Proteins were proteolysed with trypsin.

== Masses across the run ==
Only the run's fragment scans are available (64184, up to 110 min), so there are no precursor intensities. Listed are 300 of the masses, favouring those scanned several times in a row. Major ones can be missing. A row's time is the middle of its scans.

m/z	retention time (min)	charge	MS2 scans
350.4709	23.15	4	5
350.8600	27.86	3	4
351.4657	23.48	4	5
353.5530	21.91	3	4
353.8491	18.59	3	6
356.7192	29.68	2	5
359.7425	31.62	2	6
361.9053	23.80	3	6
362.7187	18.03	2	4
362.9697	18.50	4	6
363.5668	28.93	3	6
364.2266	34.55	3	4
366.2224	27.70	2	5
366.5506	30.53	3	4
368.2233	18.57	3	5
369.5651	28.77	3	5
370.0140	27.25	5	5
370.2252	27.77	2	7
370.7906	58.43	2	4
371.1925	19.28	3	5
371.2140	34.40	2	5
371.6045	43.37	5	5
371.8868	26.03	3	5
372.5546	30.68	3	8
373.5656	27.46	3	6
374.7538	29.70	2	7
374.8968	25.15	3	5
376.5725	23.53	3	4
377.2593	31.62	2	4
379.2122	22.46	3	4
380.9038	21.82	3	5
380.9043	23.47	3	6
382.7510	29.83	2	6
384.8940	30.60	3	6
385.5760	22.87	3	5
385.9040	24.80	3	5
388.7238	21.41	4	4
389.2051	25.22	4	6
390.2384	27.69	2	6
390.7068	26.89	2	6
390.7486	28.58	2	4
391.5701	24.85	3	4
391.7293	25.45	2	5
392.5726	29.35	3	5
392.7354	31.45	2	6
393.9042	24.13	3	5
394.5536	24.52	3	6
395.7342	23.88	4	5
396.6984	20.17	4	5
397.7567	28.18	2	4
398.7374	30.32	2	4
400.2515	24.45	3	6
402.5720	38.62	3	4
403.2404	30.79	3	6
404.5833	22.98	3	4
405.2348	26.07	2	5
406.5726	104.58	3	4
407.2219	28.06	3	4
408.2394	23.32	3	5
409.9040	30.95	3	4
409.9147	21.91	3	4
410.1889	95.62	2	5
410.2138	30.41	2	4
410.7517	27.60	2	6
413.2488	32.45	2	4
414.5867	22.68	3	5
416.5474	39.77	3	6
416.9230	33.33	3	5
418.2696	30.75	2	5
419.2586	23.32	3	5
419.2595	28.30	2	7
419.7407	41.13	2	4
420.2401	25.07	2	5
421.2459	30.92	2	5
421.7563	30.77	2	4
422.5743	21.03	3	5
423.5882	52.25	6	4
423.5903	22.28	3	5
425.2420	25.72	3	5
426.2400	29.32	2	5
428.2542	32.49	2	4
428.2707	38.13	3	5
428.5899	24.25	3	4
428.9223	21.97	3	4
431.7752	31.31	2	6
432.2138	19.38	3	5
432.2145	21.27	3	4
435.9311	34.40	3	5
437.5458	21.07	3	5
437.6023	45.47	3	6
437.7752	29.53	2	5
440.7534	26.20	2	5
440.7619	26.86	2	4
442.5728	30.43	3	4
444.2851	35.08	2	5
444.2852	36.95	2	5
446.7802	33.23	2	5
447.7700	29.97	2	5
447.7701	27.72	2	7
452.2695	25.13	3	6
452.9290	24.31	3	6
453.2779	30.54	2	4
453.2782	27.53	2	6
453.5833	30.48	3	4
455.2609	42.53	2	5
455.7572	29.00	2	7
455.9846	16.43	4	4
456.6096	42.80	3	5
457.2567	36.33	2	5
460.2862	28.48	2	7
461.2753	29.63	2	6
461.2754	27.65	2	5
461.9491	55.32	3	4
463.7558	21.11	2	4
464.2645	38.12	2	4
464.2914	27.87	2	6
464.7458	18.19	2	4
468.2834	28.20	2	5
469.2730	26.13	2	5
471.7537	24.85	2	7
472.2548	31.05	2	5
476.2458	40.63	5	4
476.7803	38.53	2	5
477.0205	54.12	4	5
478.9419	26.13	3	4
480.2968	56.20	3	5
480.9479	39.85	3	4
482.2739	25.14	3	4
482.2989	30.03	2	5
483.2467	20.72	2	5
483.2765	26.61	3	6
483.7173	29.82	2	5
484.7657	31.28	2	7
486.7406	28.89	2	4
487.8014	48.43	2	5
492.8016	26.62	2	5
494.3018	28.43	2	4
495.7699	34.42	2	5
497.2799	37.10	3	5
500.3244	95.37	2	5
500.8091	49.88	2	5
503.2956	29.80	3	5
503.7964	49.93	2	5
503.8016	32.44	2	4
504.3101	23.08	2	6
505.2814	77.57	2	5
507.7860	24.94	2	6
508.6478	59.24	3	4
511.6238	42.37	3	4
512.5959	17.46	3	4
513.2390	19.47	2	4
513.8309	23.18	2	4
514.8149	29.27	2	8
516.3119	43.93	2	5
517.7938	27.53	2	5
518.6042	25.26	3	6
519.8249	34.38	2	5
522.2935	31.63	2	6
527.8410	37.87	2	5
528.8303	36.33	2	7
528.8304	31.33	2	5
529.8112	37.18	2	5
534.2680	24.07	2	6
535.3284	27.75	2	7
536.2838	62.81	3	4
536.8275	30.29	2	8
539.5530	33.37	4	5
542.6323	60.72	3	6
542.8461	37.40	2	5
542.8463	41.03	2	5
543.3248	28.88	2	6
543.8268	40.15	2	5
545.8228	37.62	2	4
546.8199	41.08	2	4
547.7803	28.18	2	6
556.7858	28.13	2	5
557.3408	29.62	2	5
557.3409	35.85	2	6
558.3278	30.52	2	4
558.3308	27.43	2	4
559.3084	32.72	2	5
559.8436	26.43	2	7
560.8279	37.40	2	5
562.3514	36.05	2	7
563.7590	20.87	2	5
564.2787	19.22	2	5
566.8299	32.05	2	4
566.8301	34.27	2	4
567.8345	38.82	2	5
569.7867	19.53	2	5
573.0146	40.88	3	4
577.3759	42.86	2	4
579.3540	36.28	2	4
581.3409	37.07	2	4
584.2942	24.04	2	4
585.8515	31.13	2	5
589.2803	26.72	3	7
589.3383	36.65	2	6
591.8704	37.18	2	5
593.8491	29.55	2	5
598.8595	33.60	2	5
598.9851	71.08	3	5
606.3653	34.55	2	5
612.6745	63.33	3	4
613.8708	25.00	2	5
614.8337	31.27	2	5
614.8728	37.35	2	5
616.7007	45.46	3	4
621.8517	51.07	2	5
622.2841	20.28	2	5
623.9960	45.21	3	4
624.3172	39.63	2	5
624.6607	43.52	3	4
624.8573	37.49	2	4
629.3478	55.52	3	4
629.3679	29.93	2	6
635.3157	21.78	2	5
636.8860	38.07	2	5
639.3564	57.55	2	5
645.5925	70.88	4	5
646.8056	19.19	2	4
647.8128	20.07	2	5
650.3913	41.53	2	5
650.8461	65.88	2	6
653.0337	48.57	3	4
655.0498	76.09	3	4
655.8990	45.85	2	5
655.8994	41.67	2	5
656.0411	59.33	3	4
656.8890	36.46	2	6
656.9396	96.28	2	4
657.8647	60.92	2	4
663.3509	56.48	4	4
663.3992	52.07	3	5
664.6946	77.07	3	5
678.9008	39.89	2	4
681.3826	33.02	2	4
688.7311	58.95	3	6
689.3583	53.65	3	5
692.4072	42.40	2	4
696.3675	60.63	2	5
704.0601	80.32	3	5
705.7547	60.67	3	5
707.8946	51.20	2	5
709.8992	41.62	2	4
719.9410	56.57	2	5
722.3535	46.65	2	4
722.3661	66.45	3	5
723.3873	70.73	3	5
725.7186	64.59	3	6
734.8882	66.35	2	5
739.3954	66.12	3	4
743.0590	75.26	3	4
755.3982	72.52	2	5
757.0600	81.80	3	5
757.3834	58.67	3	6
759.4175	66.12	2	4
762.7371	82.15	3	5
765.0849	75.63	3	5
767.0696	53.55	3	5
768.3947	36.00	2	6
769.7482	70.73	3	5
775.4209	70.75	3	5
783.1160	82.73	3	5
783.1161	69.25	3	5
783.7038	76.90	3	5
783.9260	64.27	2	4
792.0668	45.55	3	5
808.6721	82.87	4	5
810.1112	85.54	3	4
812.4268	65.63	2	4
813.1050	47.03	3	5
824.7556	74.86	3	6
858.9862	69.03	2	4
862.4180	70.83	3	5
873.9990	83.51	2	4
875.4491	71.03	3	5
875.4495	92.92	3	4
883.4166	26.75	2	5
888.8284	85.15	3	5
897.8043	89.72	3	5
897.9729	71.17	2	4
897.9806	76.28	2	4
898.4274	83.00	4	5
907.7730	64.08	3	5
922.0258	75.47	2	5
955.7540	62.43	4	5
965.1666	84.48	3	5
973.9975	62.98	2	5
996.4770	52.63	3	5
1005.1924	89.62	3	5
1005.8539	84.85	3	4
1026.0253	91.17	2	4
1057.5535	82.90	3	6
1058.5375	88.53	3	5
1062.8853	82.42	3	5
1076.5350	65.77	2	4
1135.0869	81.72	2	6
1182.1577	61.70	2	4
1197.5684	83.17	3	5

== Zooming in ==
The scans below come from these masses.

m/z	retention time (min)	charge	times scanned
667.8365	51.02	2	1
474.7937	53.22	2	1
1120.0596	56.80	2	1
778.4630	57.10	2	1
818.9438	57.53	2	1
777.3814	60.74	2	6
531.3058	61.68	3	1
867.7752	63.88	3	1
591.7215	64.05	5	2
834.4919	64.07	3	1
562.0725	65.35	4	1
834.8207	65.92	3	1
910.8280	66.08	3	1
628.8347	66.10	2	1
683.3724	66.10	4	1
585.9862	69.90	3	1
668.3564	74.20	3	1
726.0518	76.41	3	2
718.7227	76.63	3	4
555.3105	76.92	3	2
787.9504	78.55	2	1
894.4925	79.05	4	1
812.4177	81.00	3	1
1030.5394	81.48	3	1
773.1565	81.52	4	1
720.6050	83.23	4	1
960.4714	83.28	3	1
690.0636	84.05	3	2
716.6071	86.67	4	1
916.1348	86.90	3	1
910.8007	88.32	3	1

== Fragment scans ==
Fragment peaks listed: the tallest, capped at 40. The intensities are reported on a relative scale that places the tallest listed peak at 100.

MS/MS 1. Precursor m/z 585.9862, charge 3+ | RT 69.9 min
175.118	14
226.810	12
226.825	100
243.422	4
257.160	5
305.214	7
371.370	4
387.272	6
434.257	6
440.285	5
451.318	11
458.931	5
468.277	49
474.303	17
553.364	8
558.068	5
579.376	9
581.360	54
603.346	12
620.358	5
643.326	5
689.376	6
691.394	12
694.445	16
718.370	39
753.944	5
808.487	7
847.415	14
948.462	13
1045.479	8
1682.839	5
Assignments:
- y1, 175.12
- y2-NH3, 257.16
- cleaved tag, 305.21
- y3, 387.27
- a1, 440.29
- b1, 468.28
- y4, 474.30
- a2, 553.36
- b2, 581.36
- y5, 603.35
- b3, 694.45
- y6, 718.37
- b4, 808.49
- y7, 847.42
- y8, 948.46
- y9-NH3, 1045.48
Top hit: [TMTpro]-YILNTEDESLVR
Reliability: almost certain, 99%

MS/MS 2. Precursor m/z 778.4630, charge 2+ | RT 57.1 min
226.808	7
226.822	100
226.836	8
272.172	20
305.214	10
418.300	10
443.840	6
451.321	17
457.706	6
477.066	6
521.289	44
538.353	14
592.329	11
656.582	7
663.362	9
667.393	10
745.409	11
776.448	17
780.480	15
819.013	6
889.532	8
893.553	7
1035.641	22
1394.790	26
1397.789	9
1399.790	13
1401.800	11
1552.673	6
Assignments:
- cleaved tag, 305.21
- y1, 451.32
- b2, 521.29
- y2, 538.35
- b3, 592.33
- b4, 663.36
- y3, 667.39
- b5, 776.45
- y4, 780.48
- b6, 889.53
- y7, 1035.64
Top hit: [TMTpro]-TN[Deamidated]AALIESK[TMTpro]
Reliability: almost certain, 99%

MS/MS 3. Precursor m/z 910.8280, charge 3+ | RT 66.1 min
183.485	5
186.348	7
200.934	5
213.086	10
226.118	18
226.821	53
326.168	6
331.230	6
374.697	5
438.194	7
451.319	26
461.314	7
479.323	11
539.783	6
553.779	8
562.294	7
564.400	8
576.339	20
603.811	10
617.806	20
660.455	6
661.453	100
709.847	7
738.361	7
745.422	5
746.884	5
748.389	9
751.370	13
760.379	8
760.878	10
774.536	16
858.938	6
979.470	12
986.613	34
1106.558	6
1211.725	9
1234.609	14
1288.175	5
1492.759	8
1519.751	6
Assignments:
- int(PD), 213.09
- int(QP), 226.12
- int(PDI), 326.17
- y3^2, 331.23
- b4^2, 374.70
- int(PQPD), 438.19
- y1, 451.32
- b1, 461.31
- b7^2, 553.78
- y2, 564.40
- b2, 576.34
- b8^2, 617.81
- y3, 661.45
- b10^2, 709.85
- b4, 748.39
- b11-H2O^2, 751.37
- b11^2, 760.38
- b11^2 isotope, 760.88
- y4, 774.54
- y6, 986.61
- b7, 1106.56
- y8, 1211.73
- b8, 1234.61
- b11, 1519.75
Top hit: [TMTpro]-RN[Deamidated]GDMLNQPSTPQPDIPLK[TMTpro]
Reliability: almost certain, 98%

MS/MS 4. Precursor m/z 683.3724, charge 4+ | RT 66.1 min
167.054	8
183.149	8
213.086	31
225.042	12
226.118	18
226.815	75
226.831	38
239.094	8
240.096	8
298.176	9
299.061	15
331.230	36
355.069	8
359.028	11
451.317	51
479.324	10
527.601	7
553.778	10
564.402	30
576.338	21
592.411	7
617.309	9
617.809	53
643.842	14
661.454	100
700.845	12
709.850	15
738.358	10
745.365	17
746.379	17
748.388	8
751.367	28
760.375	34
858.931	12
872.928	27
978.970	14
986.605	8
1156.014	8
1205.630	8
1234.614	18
The same neutral mass as scan 3, at another charge and at about the same time. The peaks in common include scan 3's b8, b8^2, b10^2, b11^2, y1, y2, y3 and y3^2.
Assignments:
- int(PD), 213.09
- int(QP), 226.12
- y3^2, 331.23
- y1, 451.32
- b7^2, 553.78
- y2, 564.40
- b2, 576.34
- b8^2, 617.81
- y3, 661.45
- b10-H2O^2, 700.85
- b10^2, 709.85
- b4, 748.39
- b11-H2O^2, 751.37
- b11^2, 760.38
- b13^2, 872.93
- b15^2, 978.97
- b8, 1234.61
Top hit: [TMTpro]-RN[Deamidated]GDMLNQPSTPQPDIPLK[TMTpro]
Reliability: almost certain, 98%

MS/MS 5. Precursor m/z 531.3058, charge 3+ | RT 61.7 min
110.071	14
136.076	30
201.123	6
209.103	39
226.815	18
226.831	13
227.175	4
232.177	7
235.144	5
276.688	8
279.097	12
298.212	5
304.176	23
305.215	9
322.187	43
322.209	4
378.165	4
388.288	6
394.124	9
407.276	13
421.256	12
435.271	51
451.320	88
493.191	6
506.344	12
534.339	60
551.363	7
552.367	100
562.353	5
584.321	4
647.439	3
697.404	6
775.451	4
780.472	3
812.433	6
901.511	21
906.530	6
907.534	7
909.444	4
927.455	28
Assignments:
- imm(H), 110.07
- imm(Y), 136.08
- b2, 209.10
- int(LI), 227.18
- y2^2, 276.69
- int(YD), 279.10
- int(ALI), 298.21
- b3-H2O, 304.18
- cleaved tag, 305.22
- b3, 322.19
- int(VYD), 378.17
- int(YDD), 394.12
- a4, 407.28
- b4, 435.27
- y1, 451.32
- int(VYDD), 493.19
- a5, 506.34
- b5, 534.34
- y2, 552.37
- y3-H2O, 647.44
- b6, 697.40
- y4, 780.47
- b7, 812.43
- b8-H2O, 909.44
- b8, 927.46
Top hit: HALIVYDDLTK[TMTpro]
Reliability: almost certain, 99%

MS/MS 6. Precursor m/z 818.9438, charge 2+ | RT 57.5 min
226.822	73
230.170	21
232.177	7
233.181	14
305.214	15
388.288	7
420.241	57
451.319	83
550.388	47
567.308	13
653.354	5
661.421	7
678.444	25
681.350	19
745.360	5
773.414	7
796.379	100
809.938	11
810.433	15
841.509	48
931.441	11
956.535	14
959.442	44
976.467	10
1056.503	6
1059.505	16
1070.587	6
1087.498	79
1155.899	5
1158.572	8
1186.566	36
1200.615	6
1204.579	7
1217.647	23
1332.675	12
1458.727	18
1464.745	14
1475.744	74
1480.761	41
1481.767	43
Assignments:
- cleaved tag, 305.21
- b1, 420.24
- y1, 451.32
- y2, 550.39
- b2, 567.31
- a3, 653.35
- y3-NH3, 661.42
- y3, 678.44
- b3, 681.35
- b4, 796.38
- precursor-H2O^2, 809.94
- precursor-NH3^2, 810.43
- y4, 841.51
- a5, 931.44
- y5, 956.54
- b5, 959.44
- a6, 1059.51
- y6, 1070.59
- b6, 1087.50
- a7, 1158.57
- b7, 1186.57
- y7-NH3, 1200.62
- y7, 1217.65
Top hit: [TMTpro]-DFNDYQVK[TMTpro]
Reliability: almost certain, 99%

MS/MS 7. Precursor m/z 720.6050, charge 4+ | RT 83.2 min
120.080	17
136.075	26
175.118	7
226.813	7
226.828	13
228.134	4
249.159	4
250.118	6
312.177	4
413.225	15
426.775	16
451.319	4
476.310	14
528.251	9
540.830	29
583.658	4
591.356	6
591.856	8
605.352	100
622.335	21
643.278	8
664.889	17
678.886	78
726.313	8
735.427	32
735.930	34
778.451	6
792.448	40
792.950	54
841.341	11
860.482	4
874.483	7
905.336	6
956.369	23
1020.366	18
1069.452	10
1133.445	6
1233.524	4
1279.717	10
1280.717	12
Assignments:
- imm(F), 120.08
- imm(Y), 136.08
- y1, 175.12
- int(LN), 228.13
- y2, 312.18
- y3, 413.23
- b2^2, 426.78
- b3^2, 476.31
- y4, 528.25
- b4^2, 540.83
- b5^2, 605.35
- y5, 643.28
- b6^2, 678.89
- y6-CH4SO, 726.31
- b7^2, 735.43
- b7^2 isotope, 735.93
- b8^2, 792.45
- b8^2 isotope, 792.95
- y7-CH4SO, 841.34
- y7, 905.34
- y8-CH4SO, 956.37
- y8, 1020.37
- y9-CH4SO, 1069.45
- y9, 1133.45
Top hit: [TMTpro]-K[TMTpro]DVEEFLNYLDDM[Oxidation]DDTHR
Reliability: almost certain, 99%

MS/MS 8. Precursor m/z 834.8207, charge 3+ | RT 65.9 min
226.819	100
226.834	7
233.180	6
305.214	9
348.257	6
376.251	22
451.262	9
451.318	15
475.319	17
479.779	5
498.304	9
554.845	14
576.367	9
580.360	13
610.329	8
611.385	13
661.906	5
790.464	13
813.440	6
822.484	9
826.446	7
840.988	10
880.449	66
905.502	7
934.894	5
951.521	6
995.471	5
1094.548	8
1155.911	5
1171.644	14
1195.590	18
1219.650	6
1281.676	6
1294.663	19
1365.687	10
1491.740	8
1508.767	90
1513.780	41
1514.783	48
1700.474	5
Assignments:
- cleaved tag, 305.21
- y1, 451.32
- b3^2, 498.30
- b4^2, 554.85
- y2, 580.36
- b5^2, 611.39
- b6^2, 661.91
- y4, 822.48
- b9^2, 840.99
- b10^2, 905.50
- y5, 951.52
- y8, 1281.68
Top hit: [TMTpro]-K[TMTpro]EELLTTQEELQ[Deamidated]K[TMTpro]
Reliability: almost certain, 99%

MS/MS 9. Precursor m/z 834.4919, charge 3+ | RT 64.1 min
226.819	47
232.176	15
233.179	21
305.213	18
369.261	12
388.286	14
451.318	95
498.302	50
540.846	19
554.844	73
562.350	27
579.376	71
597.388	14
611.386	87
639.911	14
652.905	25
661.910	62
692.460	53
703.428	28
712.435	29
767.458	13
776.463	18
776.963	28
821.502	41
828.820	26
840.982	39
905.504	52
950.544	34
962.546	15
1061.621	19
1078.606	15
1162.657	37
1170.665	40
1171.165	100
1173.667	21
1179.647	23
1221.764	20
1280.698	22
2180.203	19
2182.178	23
Compared with scan 8, this peptide measures about 0.99 Da lighter. The peaks in common include that scan's b3^2, b4^2, b5^2, b6^2, b9^2, b10^2 and y1. Moved by the same mass: scan 8's y2 to 579.38, y4 to 821.50, y5 to 950.54, y8 to 1280.70.
Assignments:
- cleaved tag, 305.21
- b1^2, 369.26
- y1, 451.32
- b3^2, 498.30
- b4^2, 554.84
- y2-NH3, 562.35
- y2, 579.38
- b5^2, 611.39
- b6-H2O^2, 652.91
- b6^2, 661.91
- y3, 692.46
- b7-H2O^2, 703.43
- b7^2, 712.44
- b8-H2O^2, 767.46
- b8^2, 776.46
- b8^2 isotope, 776.96
- y4, 821.50
- precursor-NH3^3, 828.82
- b9^2, 840.98
- b10^2, 905.50
- y5, 950.54
- y6, 1078.61
- y7, 1179.65
- b5, 1221.76
- y8, 1280.70
Top hit: [TMTpro]-K[TMTpro]EELLTTQEELQK[TMTpro]
Reliability: almost certain, 99%

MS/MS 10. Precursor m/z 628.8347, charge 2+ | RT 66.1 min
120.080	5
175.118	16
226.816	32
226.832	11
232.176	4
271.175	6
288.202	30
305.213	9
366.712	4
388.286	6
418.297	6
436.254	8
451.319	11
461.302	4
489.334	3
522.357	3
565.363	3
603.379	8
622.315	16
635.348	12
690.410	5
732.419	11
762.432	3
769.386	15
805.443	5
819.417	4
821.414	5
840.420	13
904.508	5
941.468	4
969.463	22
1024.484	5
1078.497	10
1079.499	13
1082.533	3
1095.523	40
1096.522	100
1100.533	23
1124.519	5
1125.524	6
Assignments:
- imm(F), 120.08
- y1, 175.12
- y2-NH3, 271.18
- y2, 288.20
- cleaved tag, 305.21
- b1, 436.25
- b3, 622.32
- y5, 635.35
- b4, 769.39
- y7, 821.41
- b5, 840.42
- a6, 941.47
- b6, 969.46
Top hit: [TMTpro]-MGEFAELR
Reliability: almost certain, 99%

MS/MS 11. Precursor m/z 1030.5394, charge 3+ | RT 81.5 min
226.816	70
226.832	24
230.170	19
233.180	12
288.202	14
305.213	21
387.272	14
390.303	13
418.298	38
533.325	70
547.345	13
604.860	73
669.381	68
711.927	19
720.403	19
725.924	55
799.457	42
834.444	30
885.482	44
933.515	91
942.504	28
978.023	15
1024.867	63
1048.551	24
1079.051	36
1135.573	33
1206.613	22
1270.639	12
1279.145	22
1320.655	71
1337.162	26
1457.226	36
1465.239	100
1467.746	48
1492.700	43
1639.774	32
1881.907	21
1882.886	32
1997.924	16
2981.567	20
Assignments:
- y2, 288.20
- cleaved tag, 305.21
- y3, 387.27
- a1, 390.30
- b1, 418.30
- b2, 533.33
- b4^2, 547.35
- b5^2, 604.86
- b6^2, 669.38
- y6, 720.40
- b7^2, 725.92
- b8^2, 799.46
- y7, 834.44
- b10^2, 885.48
- y8, 933.52
- b11^2, 942.50
- b12^2, 978.02
- precursor-NH3^3, 1024.87
- y9, 1048.55
- b14^2, 1079.05
- y10, 1135.57
- y11, 1206.61
- y20-NH3^2, 1270.64
- y20^2, 1279.15
- y12, 1320.66
- y14, 1492.70
- y15, 1639.77
- y17, 1881.91
Top hit: [TMTpro]-IDQK[TMTpro]DELFGDNASDVNGFEVLR
Reliability: almost certain, 99%

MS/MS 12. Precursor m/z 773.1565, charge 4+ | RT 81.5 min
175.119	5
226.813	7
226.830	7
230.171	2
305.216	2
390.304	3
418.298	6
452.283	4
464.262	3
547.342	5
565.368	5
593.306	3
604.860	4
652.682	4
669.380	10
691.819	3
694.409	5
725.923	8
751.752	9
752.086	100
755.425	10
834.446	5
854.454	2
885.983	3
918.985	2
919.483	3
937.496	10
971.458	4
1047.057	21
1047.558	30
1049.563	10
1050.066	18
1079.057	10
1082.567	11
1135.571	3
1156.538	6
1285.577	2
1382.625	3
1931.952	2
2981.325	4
The same neutral mass as scan 11, in a different charge state and at about the same time. Shared peaks include scan 11's b1, b4^2, b5^2, b6^2, b7^2, b14^2, y7 and y10.
Assignments:
- y1, 175.12
- cleaved tag, 305.22
- a1, 390.30
- b1, 418.30
- b4^2, 547.34
- b5^2, 604.86
- b6^2, 669.38
- b7^2, 725.92
- y7, 834.45
- b14^2, 1079.06
- y10, 1135.57
Top hit: [TMTpro]-IDQK[TMTpro]DELFGDNASDVNGFEVLR
Reliability: highly likely, 90%

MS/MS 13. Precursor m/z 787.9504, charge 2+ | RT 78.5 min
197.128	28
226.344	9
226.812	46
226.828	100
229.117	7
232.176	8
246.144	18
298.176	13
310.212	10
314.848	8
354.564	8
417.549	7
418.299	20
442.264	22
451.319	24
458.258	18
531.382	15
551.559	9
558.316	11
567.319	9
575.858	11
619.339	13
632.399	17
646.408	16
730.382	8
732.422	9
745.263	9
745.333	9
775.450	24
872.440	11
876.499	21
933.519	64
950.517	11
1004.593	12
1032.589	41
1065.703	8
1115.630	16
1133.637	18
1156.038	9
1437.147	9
Assignments:
- y2-NH3, 229.12
- y2, 246.14
- int(VTP), 298.18
- int(PVI), 310.21
- b1, 418.30
- y4, 442.26
- b2, 531.38
- b3, 646.41
- b4, 775.45
- b5, 876.50
- b6, 933.52
- a7, 1004.59
- b7, 1032.59
- b8-H2O, 1115.63
- b8, 1133.64
Top hit: [TMTpro]-LIDETGVTPVIN
Reliability: almost certain, 99%

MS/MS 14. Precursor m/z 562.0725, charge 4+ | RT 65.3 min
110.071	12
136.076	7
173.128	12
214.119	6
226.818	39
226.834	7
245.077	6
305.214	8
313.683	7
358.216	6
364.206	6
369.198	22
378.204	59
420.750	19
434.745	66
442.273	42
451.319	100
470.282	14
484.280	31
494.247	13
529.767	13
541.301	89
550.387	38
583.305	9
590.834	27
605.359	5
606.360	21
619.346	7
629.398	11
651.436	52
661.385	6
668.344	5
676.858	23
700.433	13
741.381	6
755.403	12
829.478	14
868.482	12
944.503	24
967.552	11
Assignments:
- imm(H), 110.07
- int(VN), 214.12
- int(DE), 245.08
- cleaved tag, 305.21
- b3^2, 313.68
- b4-H2O^2, 369.20
- b4^2, 378.20
- b5^2, 434.75
- b1, 442.27
- y1, 451.32
- b6^2, 484.28
- b7^2, 541.30
- y2, 550.39
- b8^2, 590.83
- b9^2, 619.35
- y3, 651.44
- b10-NH3^2, 668.34
- b10^2, 676.86
- b11^2, 741.38
- b4, 755.40
- b5, 868.48
- b6, 967.55
Top hit: [TMTpro]-HPSEIVNVGDEITVK[TMTpro]
Reliability: almost certain, 99%
Apparently also in the isolation window: [TMTpro]-MLGHDEAVLLER/3 at m/z 562.98, with b3 606.36, y5 629.40, y6 700.43, y7 829.48, y8 944.50

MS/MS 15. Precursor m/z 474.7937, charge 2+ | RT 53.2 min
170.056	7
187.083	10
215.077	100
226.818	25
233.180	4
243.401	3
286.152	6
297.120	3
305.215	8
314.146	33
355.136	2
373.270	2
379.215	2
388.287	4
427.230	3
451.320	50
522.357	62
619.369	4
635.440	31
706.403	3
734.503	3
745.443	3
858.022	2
Assignments: -
Top hit: unknown

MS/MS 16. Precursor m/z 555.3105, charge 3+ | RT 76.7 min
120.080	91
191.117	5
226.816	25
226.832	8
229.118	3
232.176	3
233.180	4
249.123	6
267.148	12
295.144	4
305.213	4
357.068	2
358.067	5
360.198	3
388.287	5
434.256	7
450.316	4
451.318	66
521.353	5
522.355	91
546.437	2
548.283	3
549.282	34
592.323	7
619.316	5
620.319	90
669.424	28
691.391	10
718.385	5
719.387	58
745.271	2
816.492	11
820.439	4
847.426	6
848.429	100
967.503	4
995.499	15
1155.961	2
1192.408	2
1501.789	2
Assignments:
- imm(F), 120.08
- int(VE), 229.12
- int(FF-CO), 267.15
- int(FF), 295.14
- cleaved tag, 305.21
- b1, 434.26
- y1, 451.32
- y2, 522.36
- b2, 549.28
- a3, 592.32
- b3, 620.32
- y3, 669.42
- a4, 691.39
- b4, 719.39
- y4, 816.49
- a5, 820.44
- b5, 848.43
- a6, 967.50
- b6, 995.50
Top hit: [TMTpro]-EDAVEFFAK[TMTpro]
Reliability: almost certain, 99%

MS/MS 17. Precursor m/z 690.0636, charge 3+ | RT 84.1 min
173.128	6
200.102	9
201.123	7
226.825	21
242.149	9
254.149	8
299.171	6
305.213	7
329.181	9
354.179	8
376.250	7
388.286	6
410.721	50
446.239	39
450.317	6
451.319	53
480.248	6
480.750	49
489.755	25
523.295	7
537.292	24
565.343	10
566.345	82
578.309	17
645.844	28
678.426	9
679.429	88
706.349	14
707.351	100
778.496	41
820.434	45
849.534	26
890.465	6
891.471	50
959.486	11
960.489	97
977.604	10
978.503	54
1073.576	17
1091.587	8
Assignments:
- int(SI-CO), 173.13
- int(QA), 200.10
- int(SI), 201.12
- int(IQ), 242.15
- int(QAV), 299.17
- cleaved tag, 305.21
- int(SIQ), 329.18
- b1, 376.25
- y1, 451.32
- y2, 566.35
- b3, 578.31
- y3, 679.43
- b4, 707.35
- y4, 778.50
- b5, 820.43
- y5, 849.53
- b6, 891.47
- b7-H2O, 960.49
- b7, 978.50
- b8-H2O, 1073.58
- b8, 1091.59
Top hit: [TMTpro]-ASDELASIQAVIDK[TMTpro]
Reliability: almost certain, 99%

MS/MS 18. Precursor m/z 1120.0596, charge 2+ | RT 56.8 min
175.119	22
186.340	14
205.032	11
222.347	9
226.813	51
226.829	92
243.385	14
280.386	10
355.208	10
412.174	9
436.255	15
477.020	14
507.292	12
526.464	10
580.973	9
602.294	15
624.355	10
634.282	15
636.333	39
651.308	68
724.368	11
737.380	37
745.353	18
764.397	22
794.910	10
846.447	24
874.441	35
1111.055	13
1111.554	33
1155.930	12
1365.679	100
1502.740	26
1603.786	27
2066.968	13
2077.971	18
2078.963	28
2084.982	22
Assignments:
- y1, 175.12
- b1, 436.26
- b2, 507.29
- int(PYNQV), 602.29
- y5-NH3, 634.28
- b3, 636.33
- y5, 651.31
- b4, 737.38
- y6, 764.40
- b11^2, 794.91
- a5, 846.45
- b5, 874.44
- precursor-H2O^2, 1111.06
- precursor-NH3^2, 1111.55
- y11, 1365.68
- y12, 1502.74
- y13, 1603.79
Top hit: [TMTpro]-MAETHPYNQVIPYTDR
Reliability: almost certain, 99%

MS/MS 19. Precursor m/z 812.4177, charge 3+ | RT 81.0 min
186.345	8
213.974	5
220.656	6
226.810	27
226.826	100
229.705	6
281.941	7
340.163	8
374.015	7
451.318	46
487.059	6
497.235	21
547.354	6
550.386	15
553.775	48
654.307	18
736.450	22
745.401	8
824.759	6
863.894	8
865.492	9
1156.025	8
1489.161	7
Assignments:
- int(PQN), 340.16
- y1, 451.32
- y2, 550.39
- b3, 654.31
- y4, 736.45
- y5, 865.49
Top hit: [TMTpro]-DM[Oxidation]SPQNIMVSFEGEVK[TMTpro]
Reliability: highly likely, 90%

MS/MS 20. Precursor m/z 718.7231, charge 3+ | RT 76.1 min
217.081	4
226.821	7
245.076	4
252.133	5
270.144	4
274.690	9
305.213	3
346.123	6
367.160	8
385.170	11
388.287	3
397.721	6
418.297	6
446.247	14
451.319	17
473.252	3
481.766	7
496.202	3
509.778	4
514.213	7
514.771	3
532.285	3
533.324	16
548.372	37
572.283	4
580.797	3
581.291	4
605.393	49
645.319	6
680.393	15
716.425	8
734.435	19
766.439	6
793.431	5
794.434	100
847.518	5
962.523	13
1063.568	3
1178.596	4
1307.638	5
Assignments:
- int(TD), 217.08
- int(DE), 245.08
- int(PAT-H2O), 252.13
- int(PAT), 270.14
- y2^2, 274.69
- cleaved tag, 305.21
- int(TDE), 346.12
- int(PATD), 385.17
- b1, 418.30
- y1, 451.32
- int(PATDE), 514.21
- b2, 533.32
- y2, 548.37
- y3, 605.39
- b3, 680.39
- y4-H2O, 716.43
- y4, 734.44
- a4, 766.44
- b4, 794.43
- y5, 847.52
- b6, 962.52
- b7, 1063.57
- b8, 1178.60
- b9, 1307.64
Top hit: [TMTpro]-LDFNPATDELEGPK[TMTpro]
Reliability: almost certain, 99%

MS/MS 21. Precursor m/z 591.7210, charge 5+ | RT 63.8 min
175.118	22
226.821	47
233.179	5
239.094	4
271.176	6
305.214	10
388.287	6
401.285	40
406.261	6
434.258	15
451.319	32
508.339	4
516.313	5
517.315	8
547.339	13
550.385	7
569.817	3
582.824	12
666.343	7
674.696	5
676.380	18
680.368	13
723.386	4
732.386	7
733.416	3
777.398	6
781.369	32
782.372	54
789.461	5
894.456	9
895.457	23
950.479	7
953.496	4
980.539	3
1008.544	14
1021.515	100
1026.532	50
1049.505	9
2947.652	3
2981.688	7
Assignments:
- cleaved tag, 305.21
- a1, 406.26
- b1, 434.26
- y1, 451.32
- b2, 547.34
- y2, 550.39
- b3, 676.38
- b4, 789.46
- y11-NH3^2, 953.50
- b12-NH3^2, 1021.52
Top hit: [TMTpro]-EIELENK[TMTpro]FENM[Oxidation]GAQM[Oxidation]VK[TMTpro]
Reliability: highly likely, 90%
Apparently also in the isolation window: [TMTpro]-TMEDILR/2 at m/z 591.33, with y1 175.12, y3 401.29, y4 516.31, b3 666.34, b4 781.37, b5 894.46

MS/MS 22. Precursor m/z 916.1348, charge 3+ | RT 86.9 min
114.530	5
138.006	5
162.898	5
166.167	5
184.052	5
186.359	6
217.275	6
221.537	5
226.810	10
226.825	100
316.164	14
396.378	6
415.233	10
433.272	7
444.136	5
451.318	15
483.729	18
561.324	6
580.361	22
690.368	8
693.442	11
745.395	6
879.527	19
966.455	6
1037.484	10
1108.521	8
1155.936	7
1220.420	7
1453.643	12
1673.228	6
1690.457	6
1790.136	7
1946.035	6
Assignments:
- int(PFA), 316.16
- int(PFAV), 415.23
- b1, 433.27
- y1, 451.32
- b2, 561.32
- y2, 580.36
- b3, 690.37
- y3, 693.44
- y4, 879.53
- b5, 966.46
- b6, 1037.48
- b7, 1108.52
- b10, 1453.64
Top hit: [TMTpro]-QQEM[Oxidation]EAADTEPFAVWLEK[TMTpro]
Reliability: almost certain, 99%

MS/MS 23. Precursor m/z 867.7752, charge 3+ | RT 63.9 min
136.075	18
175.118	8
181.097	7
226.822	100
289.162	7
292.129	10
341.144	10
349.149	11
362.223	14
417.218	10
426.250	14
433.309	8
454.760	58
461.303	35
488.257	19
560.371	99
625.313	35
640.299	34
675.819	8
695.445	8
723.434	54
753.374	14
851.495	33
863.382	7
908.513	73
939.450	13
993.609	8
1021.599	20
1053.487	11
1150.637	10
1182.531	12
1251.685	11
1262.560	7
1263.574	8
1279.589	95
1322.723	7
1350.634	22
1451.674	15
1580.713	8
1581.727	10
Assignments:
- imm(Y), 136.08
- y1, 175.12
- y2, 289.16
- int(YQ), 292.13
- int(PEN), 341.14
- int(YQG), 349.15
- y3, 417.22
- a2, 433.31
- b2, 461.30
- y4, 488.26
- b3, 560.37
- y5, 625.31
- y10^2, 640.30
- y11^2, 675.82
- b4, 723.43
- y6, 753.37
- b5, 851.50
- b6, 908.51
- y7, 939.45
- b7, 1021.60
- y8, 1053.49
- b8, 1150.64
- y9, 1182.53
- b9, 1251.69
- y10-NH3, 1262.56
- y10-NH3 isotope, 1263.57
- y10, 1279.59
- b10, 1322.72
- y11, 1350.63
- y12, 1451.67
- y13, 1580.71
- y13 isotope, 1581.73
Top hit: [TMTpro]-GVVYQGLETAPENWQHAQNR
Reliability: almost certain, 99%

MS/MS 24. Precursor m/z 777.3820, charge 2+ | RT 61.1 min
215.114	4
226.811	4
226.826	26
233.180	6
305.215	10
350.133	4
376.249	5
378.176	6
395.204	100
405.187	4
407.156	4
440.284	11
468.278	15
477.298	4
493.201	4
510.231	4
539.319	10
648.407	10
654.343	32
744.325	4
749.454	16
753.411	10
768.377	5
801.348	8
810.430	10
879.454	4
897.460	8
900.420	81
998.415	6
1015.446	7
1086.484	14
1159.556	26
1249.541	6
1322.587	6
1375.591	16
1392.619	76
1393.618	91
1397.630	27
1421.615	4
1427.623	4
Assignments:
- y2-NH3, 215.11
- cleaved tag, 305.22
- int(SFD), 350.13
- y3-NH3, 378.18
- y3, 395.20
- int(GSFD), 407.16
- a1, 440.28
- b1, 468.28
- y4-NH3, 493.20
- y4, 510.23
- b2, 539.32
- b3, 654.34
- y6, 744.33
- b4, 753.41
- precursor-H2O^2, 768.38
- y7, 801.35
- b5, 810.43
- b6-H2O, 879.45
- b6, 897.46
- y8, 900.42
- y9-NH3, 998.42
- y9, 1015.45
- y10, 1086.48
- b8, 1159.56
Top hit: [TMTpro]-YADVGSFDYGR
Reliability: almost certain, 99%

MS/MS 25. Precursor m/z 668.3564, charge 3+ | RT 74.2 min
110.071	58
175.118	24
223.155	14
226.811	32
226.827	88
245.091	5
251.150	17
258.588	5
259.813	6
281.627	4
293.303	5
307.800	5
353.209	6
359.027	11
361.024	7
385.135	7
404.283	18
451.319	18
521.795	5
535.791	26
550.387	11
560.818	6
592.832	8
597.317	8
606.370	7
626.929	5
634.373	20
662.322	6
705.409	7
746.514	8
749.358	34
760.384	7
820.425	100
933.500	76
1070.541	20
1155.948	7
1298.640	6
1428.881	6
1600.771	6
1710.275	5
Assignments:
- imm(H), 110.07
- y1, 175.12
- int(IH-CO), 223.16
- int(IH), 251.15
- b1, 404.28
- b7^2, 535.79
- a3, 606.37
- b3, 634.37
- y5, 662.32
- b4, 705.41
- y6, 749.36
- b5, 820.43
- y9, 1070.54
- y11, 1298.64
Top hit: [TMTpro]-VTEADIHIASQLMDR
Reliability: almost certain, 99%

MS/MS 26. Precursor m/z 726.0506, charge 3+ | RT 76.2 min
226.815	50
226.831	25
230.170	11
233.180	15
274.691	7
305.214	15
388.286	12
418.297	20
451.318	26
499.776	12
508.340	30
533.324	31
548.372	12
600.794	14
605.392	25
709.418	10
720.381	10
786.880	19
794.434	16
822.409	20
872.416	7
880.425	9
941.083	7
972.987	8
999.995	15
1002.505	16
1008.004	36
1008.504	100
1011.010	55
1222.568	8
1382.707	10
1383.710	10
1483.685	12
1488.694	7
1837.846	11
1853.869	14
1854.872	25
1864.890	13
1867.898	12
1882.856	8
Compared with scan 20, the neutral mass is about 21.98 Da heavier. Recurring here: scan 20's b1, b2, b4, y1, y2, y2^2 and y3.
Assignments:
- y2^2, 274.69
- cleaved tag, 305.21
- b1, 418.30
- y1, 451.32
- y6^2, 499.78
- b2, 533.32
- y2, 548.37
- y3, 605.39
- b4, 794.43
- y12^2, 822.41
- y10, 1382.71
- y10 isotope, 1383.71
Top hit: [TMTpro]-LDFNPATDELEGPK[TMTpro] + a sodium ion in place of a proton (+21.982 Da) (site open)
Reliability: highly likely, 90%

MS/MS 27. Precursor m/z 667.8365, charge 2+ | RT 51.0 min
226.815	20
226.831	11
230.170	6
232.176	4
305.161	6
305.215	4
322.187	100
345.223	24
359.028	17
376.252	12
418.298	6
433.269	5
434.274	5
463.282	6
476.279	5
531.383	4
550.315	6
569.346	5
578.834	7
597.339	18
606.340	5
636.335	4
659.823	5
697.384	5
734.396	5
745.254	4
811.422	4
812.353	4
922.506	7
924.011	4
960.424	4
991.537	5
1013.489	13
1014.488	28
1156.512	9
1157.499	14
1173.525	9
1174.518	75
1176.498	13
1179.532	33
Assignments:
- y2-NH3, 305.16
- cleaved tag, 305.22
- y2, 322.19
- b1, 376.25
- b2, 463.28
- b3, 550.32
- b4, 697.38
- b5, 811.42
- b7, 1013.49
Top hit: [TMTpro]-ASSFNSDFR
Reliability: almost certain, 99%

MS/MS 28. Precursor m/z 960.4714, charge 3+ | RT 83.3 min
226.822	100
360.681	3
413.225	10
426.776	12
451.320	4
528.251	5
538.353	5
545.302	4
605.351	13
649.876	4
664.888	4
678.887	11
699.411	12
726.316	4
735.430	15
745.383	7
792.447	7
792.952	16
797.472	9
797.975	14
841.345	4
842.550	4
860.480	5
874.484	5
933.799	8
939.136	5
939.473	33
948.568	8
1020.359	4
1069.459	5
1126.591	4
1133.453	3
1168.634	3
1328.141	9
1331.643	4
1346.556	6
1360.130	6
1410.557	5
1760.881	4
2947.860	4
The same neutral mass as scan 7, in a different charge state and at about the same time. Shared peaks include that scan's b5^2, b6^2, b7^2, b8^2, y3, y4, y8 and y9.
Assignments:
- y3, 413.23
- b2^2, 426.78
- y4, 528.25
- b5^2, 605.35
- b6^2, 678.89
- y6-CH4SO, 726.32
- b7^2, 735.43
- b8^2, 792.45
- y7-CH4SO, 841.35
- precursor-CH4SO^3, 939.14
- y8, 1020.36
- y9-CH4SO, 1069.46
- y9, 1133.45
- y11-CH4SO, 1346.56
- y11, 1410.56
Top hit: [TMTpro]-K[TMTpro]DVEEFLNYLDDM[Oxidation]DDTHR
Reliability: almost certain, 99%

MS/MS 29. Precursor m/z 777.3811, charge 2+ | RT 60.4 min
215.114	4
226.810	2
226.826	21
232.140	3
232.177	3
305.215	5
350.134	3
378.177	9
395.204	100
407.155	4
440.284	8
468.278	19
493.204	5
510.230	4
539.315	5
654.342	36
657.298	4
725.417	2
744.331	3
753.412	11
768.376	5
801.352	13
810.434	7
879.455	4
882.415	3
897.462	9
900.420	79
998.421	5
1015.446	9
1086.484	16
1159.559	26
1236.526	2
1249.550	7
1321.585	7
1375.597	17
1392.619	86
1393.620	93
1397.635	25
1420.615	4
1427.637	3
Same precursor as scan 24. Recurring here: that scan's b8, y3, y4, y6, y7, y8, y9 and y10.
Assignments:
- y2-NH3, 215.11
- y2, 232.14
- cleaved tag, 305.22
- int(SFD), 350.13
- y3-NH3, 378.18
- y3, 395.20
- int(GSFD), 407.16
- a1, 440.28
- b1, 468.28
- y4-NH3, 493.20
- y4, 510.23
- b2, 539.32
- b3, 654.34
- y5, 657.30
- a4, 725.42
- y6, 744.33
- b4, 753.41
- precursor-H2O^2, 768.38
- y7, 801.35
- b5, 810.43
- b6-H2O, 879.46
- y8-H2O, 882.42
- b6, 897.46
- y8, 900.42
- y9-NH3, 998.42
- y9, 1015.45
- y10, 1086.48
- b8, 1159.56
Top hit: [TMTpro]-YADVGSFDYGR
Reliability: almost certain, 99%

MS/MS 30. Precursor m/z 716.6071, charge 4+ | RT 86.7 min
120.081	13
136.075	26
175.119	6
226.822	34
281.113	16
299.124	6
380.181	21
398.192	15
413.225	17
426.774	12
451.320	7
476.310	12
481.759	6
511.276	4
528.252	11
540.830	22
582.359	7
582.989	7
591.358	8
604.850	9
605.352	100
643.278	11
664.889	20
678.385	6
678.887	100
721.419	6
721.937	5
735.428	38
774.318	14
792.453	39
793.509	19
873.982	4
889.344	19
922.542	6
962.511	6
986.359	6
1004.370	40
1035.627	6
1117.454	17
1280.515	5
Against scan 7, the neutral mass is about 15.99 Da lighter. Recurring here: that scan's b5^2, b6^2, b7^2, b8^2, y1, y3, y4 and y5. Shifted by that mass: that scan's y7 to 889.34, y8 to 1004.37, y9 to 1117.45.
Assignments:
- imm(F), 120.08
- imm(Y), 136.08
- y1, 175.12
- y3, 413.23
- b2^2, 426.77
- b3^2, 476.31
- y4, 528.25
- b4^2, 540.83
- b5^2, 605.35
- y5, 643.28
- b6^2, 678.89
- b7^2, 735.43
- y6, 774.32
- b8^2, 792.45
- b9^2, 873.98
- y7, 889.34
- y8-H2O, 986.36
- y8, 1004.37
- y9, 1117.45
- y10, 1280.52
Top hit: [TMTpro]-K[TMTpro]DVEEFLNYLDDMDDTHR
Reliability: almost certain, 99%

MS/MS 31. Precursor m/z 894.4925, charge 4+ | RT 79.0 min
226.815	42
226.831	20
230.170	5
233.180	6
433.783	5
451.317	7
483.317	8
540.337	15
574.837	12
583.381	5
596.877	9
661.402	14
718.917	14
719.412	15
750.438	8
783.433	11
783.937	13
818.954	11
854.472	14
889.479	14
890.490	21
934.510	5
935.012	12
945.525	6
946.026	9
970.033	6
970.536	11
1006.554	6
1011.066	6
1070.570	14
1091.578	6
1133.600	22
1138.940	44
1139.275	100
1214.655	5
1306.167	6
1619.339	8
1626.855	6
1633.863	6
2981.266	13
Assignments:
- b2^2, 433.78
- y1, 451.32
- b3^2, 483.32
- b4^2, 540.34
- y7^2, 574.84
- b5^2, 596.88
- b6^2, 661.40
- b7^2, 718.92
- b7^2 isotope, 719.41
- y4, 750.44
- b8^2, 783.43
- b8^2 isotope, 783.94
- b9^2, 818.95
- b10^2, 854.47
- b11-NH3^2, 889.48
- y13^2, 934.51
- b12-H2O^2, 945.53
- b12-NH3^2, 946.03
- y14^2, 970.03
- y14^2 isotope, 970.54
- b13^2, 1011.07
Top hit: [TMTpro]-EK[TMTpro]VNLEDEAASIIYQDREINGQK[TMTpro]
Reliability: almost certain, 99%

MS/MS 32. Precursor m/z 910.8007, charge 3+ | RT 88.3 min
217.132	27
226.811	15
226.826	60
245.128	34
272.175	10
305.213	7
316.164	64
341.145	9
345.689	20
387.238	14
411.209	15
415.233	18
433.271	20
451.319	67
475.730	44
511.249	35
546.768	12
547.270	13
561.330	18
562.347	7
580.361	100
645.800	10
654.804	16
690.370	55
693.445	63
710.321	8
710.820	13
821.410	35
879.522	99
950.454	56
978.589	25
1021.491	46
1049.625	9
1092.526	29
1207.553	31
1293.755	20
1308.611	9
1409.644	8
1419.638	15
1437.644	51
Relative to scan 22, this peptide measures about 16.00 Da lighter. Shared peaks include that scan's b1, b2, b3, y1, y2, y3 and y4. Moved by the same mass: scan 22's b5 to 950.45, b6 to 1021.49, b7 to 1092.53, b10 to 1437.64.
Assignments:
- int(PF-CO), 217.13
- int(PF), 245.13
- cleaved tag, 305.21
- int(PFA), 316.16
- int(PFAV), 415.23
- b1, 433.27
- y1, 451.32
- b2, 561.33
- y2-H2O, 562.35
- y2, 580.36
- b3, 690.37
- y3, 693.45
- b4, 821.41
- y4, 879.52
- b5, 950.45
- y5, 978.59
- b6, 1021.49
- y6, 1049.63
- b7, 1092.53
- b8, 1207.55
- y8, 1293.76
- b9, 1308.61
- a10, 1409.64
- b10-H2O, 1419.64
- b10, 1437.64
Top hit: [TMTpro]-QQEMEAADTEPFAVWLEK[TMTpro]
Reliability: almost certain, 99%

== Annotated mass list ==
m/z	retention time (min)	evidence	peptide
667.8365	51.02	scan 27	[TMTpro]-ASSFNSDFR
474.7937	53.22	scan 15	unassigned
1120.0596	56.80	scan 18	[TMTpro]-MAETHPYNQVIPYTDR
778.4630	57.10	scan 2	[TMTpro]-TN[Deamidated]AALIESK[TMTpro]
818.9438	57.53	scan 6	[TMTpro]-DFNDYQVK[TMTpro]
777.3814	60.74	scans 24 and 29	[TMTpro]-YADVGSFDYGR
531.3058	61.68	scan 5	HALIVYDDLTK[TMTpro]
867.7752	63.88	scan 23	[TMTpro]-GVVYQGLETAPENWQHAQNR
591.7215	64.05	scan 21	[TMTpro]-EIELENK[TMTpro]FENM[Oxidation]GAQM[Oxidation]VK[TMTpro]
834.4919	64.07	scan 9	[TMTpro]-K[TMTpro]EELLTTQEELQK[TMTpro]
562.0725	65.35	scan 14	[TMTpro]-HPSEIVNVGDEITVK[TMTpro]
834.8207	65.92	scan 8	[TMTpro]-K[TMTpro]EELLTTQEELQ[Deamidated]K[TMTpro]
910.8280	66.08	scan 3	[TMTpro]-RN[Deamidated]GDMLNQPSTPQPDIPLK[TMTpro]
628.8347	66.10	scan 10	[TMTpro]-MGEFAELR
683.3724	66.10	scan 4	[TMTpro]-RN[Deamidated]GDMLNQPSTPQPDIPLK[TMTpro]
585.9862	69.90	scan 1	[TMTpro]-YILNTEDESLVR
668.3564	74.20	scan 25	[TMTpro]-VTEADIHIASQLMDR
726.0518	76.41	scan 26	[TMTpro]-LDFNPATDELEGPK[TMTpro] with a sodium ion in place of a proton (+21.982 Da) (unlocalised)
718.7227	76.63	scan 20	[TMTpro]-LDFNPATDELEGPK[TMTpro]
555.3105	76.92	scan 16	[TMTpro]-EDAVEFFAK[TMTpro]
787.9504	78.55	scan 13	[TMTpro]-LIDETGVTPVIN
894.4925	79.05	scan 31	[TMTpro]-EK[TMTpro]VNLEDEAASIIYQDREINGQK[TMTpro]
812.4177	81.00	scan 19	[TMTpro]-DM[Oxidation]SPQNIMVSFEGEVK[TMTpro]
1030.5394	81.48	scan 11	[TMTpro]-IDQK[TMTpro]DELFGDNASDVNGFEVLR
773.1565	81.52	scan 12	[TMTpro]-IDQK[TMTpro]DELFGDNASDVNGFEVLR
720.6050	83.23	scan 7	[TMTpro]-K[TMTpro]DVEEFLNYLDDM[Oxidation]DDTHR
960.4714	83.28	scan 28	[TMTpro]-K[TMTpro]DVEEFLNYLDDM[Oxidation]DDTHR
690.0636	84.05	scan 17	[TMTpro]-ASDELASIQAVIDK[TMTpro]
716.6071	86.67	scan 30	[TMTpro]-K[TMTpro]DVEEFLNYLDDMDDTHR
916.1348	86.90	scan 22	[TMTpro]-QQEM[Oxidation]EAADTEPFAVWLEK[TMTpro]
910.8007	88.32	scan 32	[TMTpro]-QQEMEAADTEPFAVWLEK[TMTpro]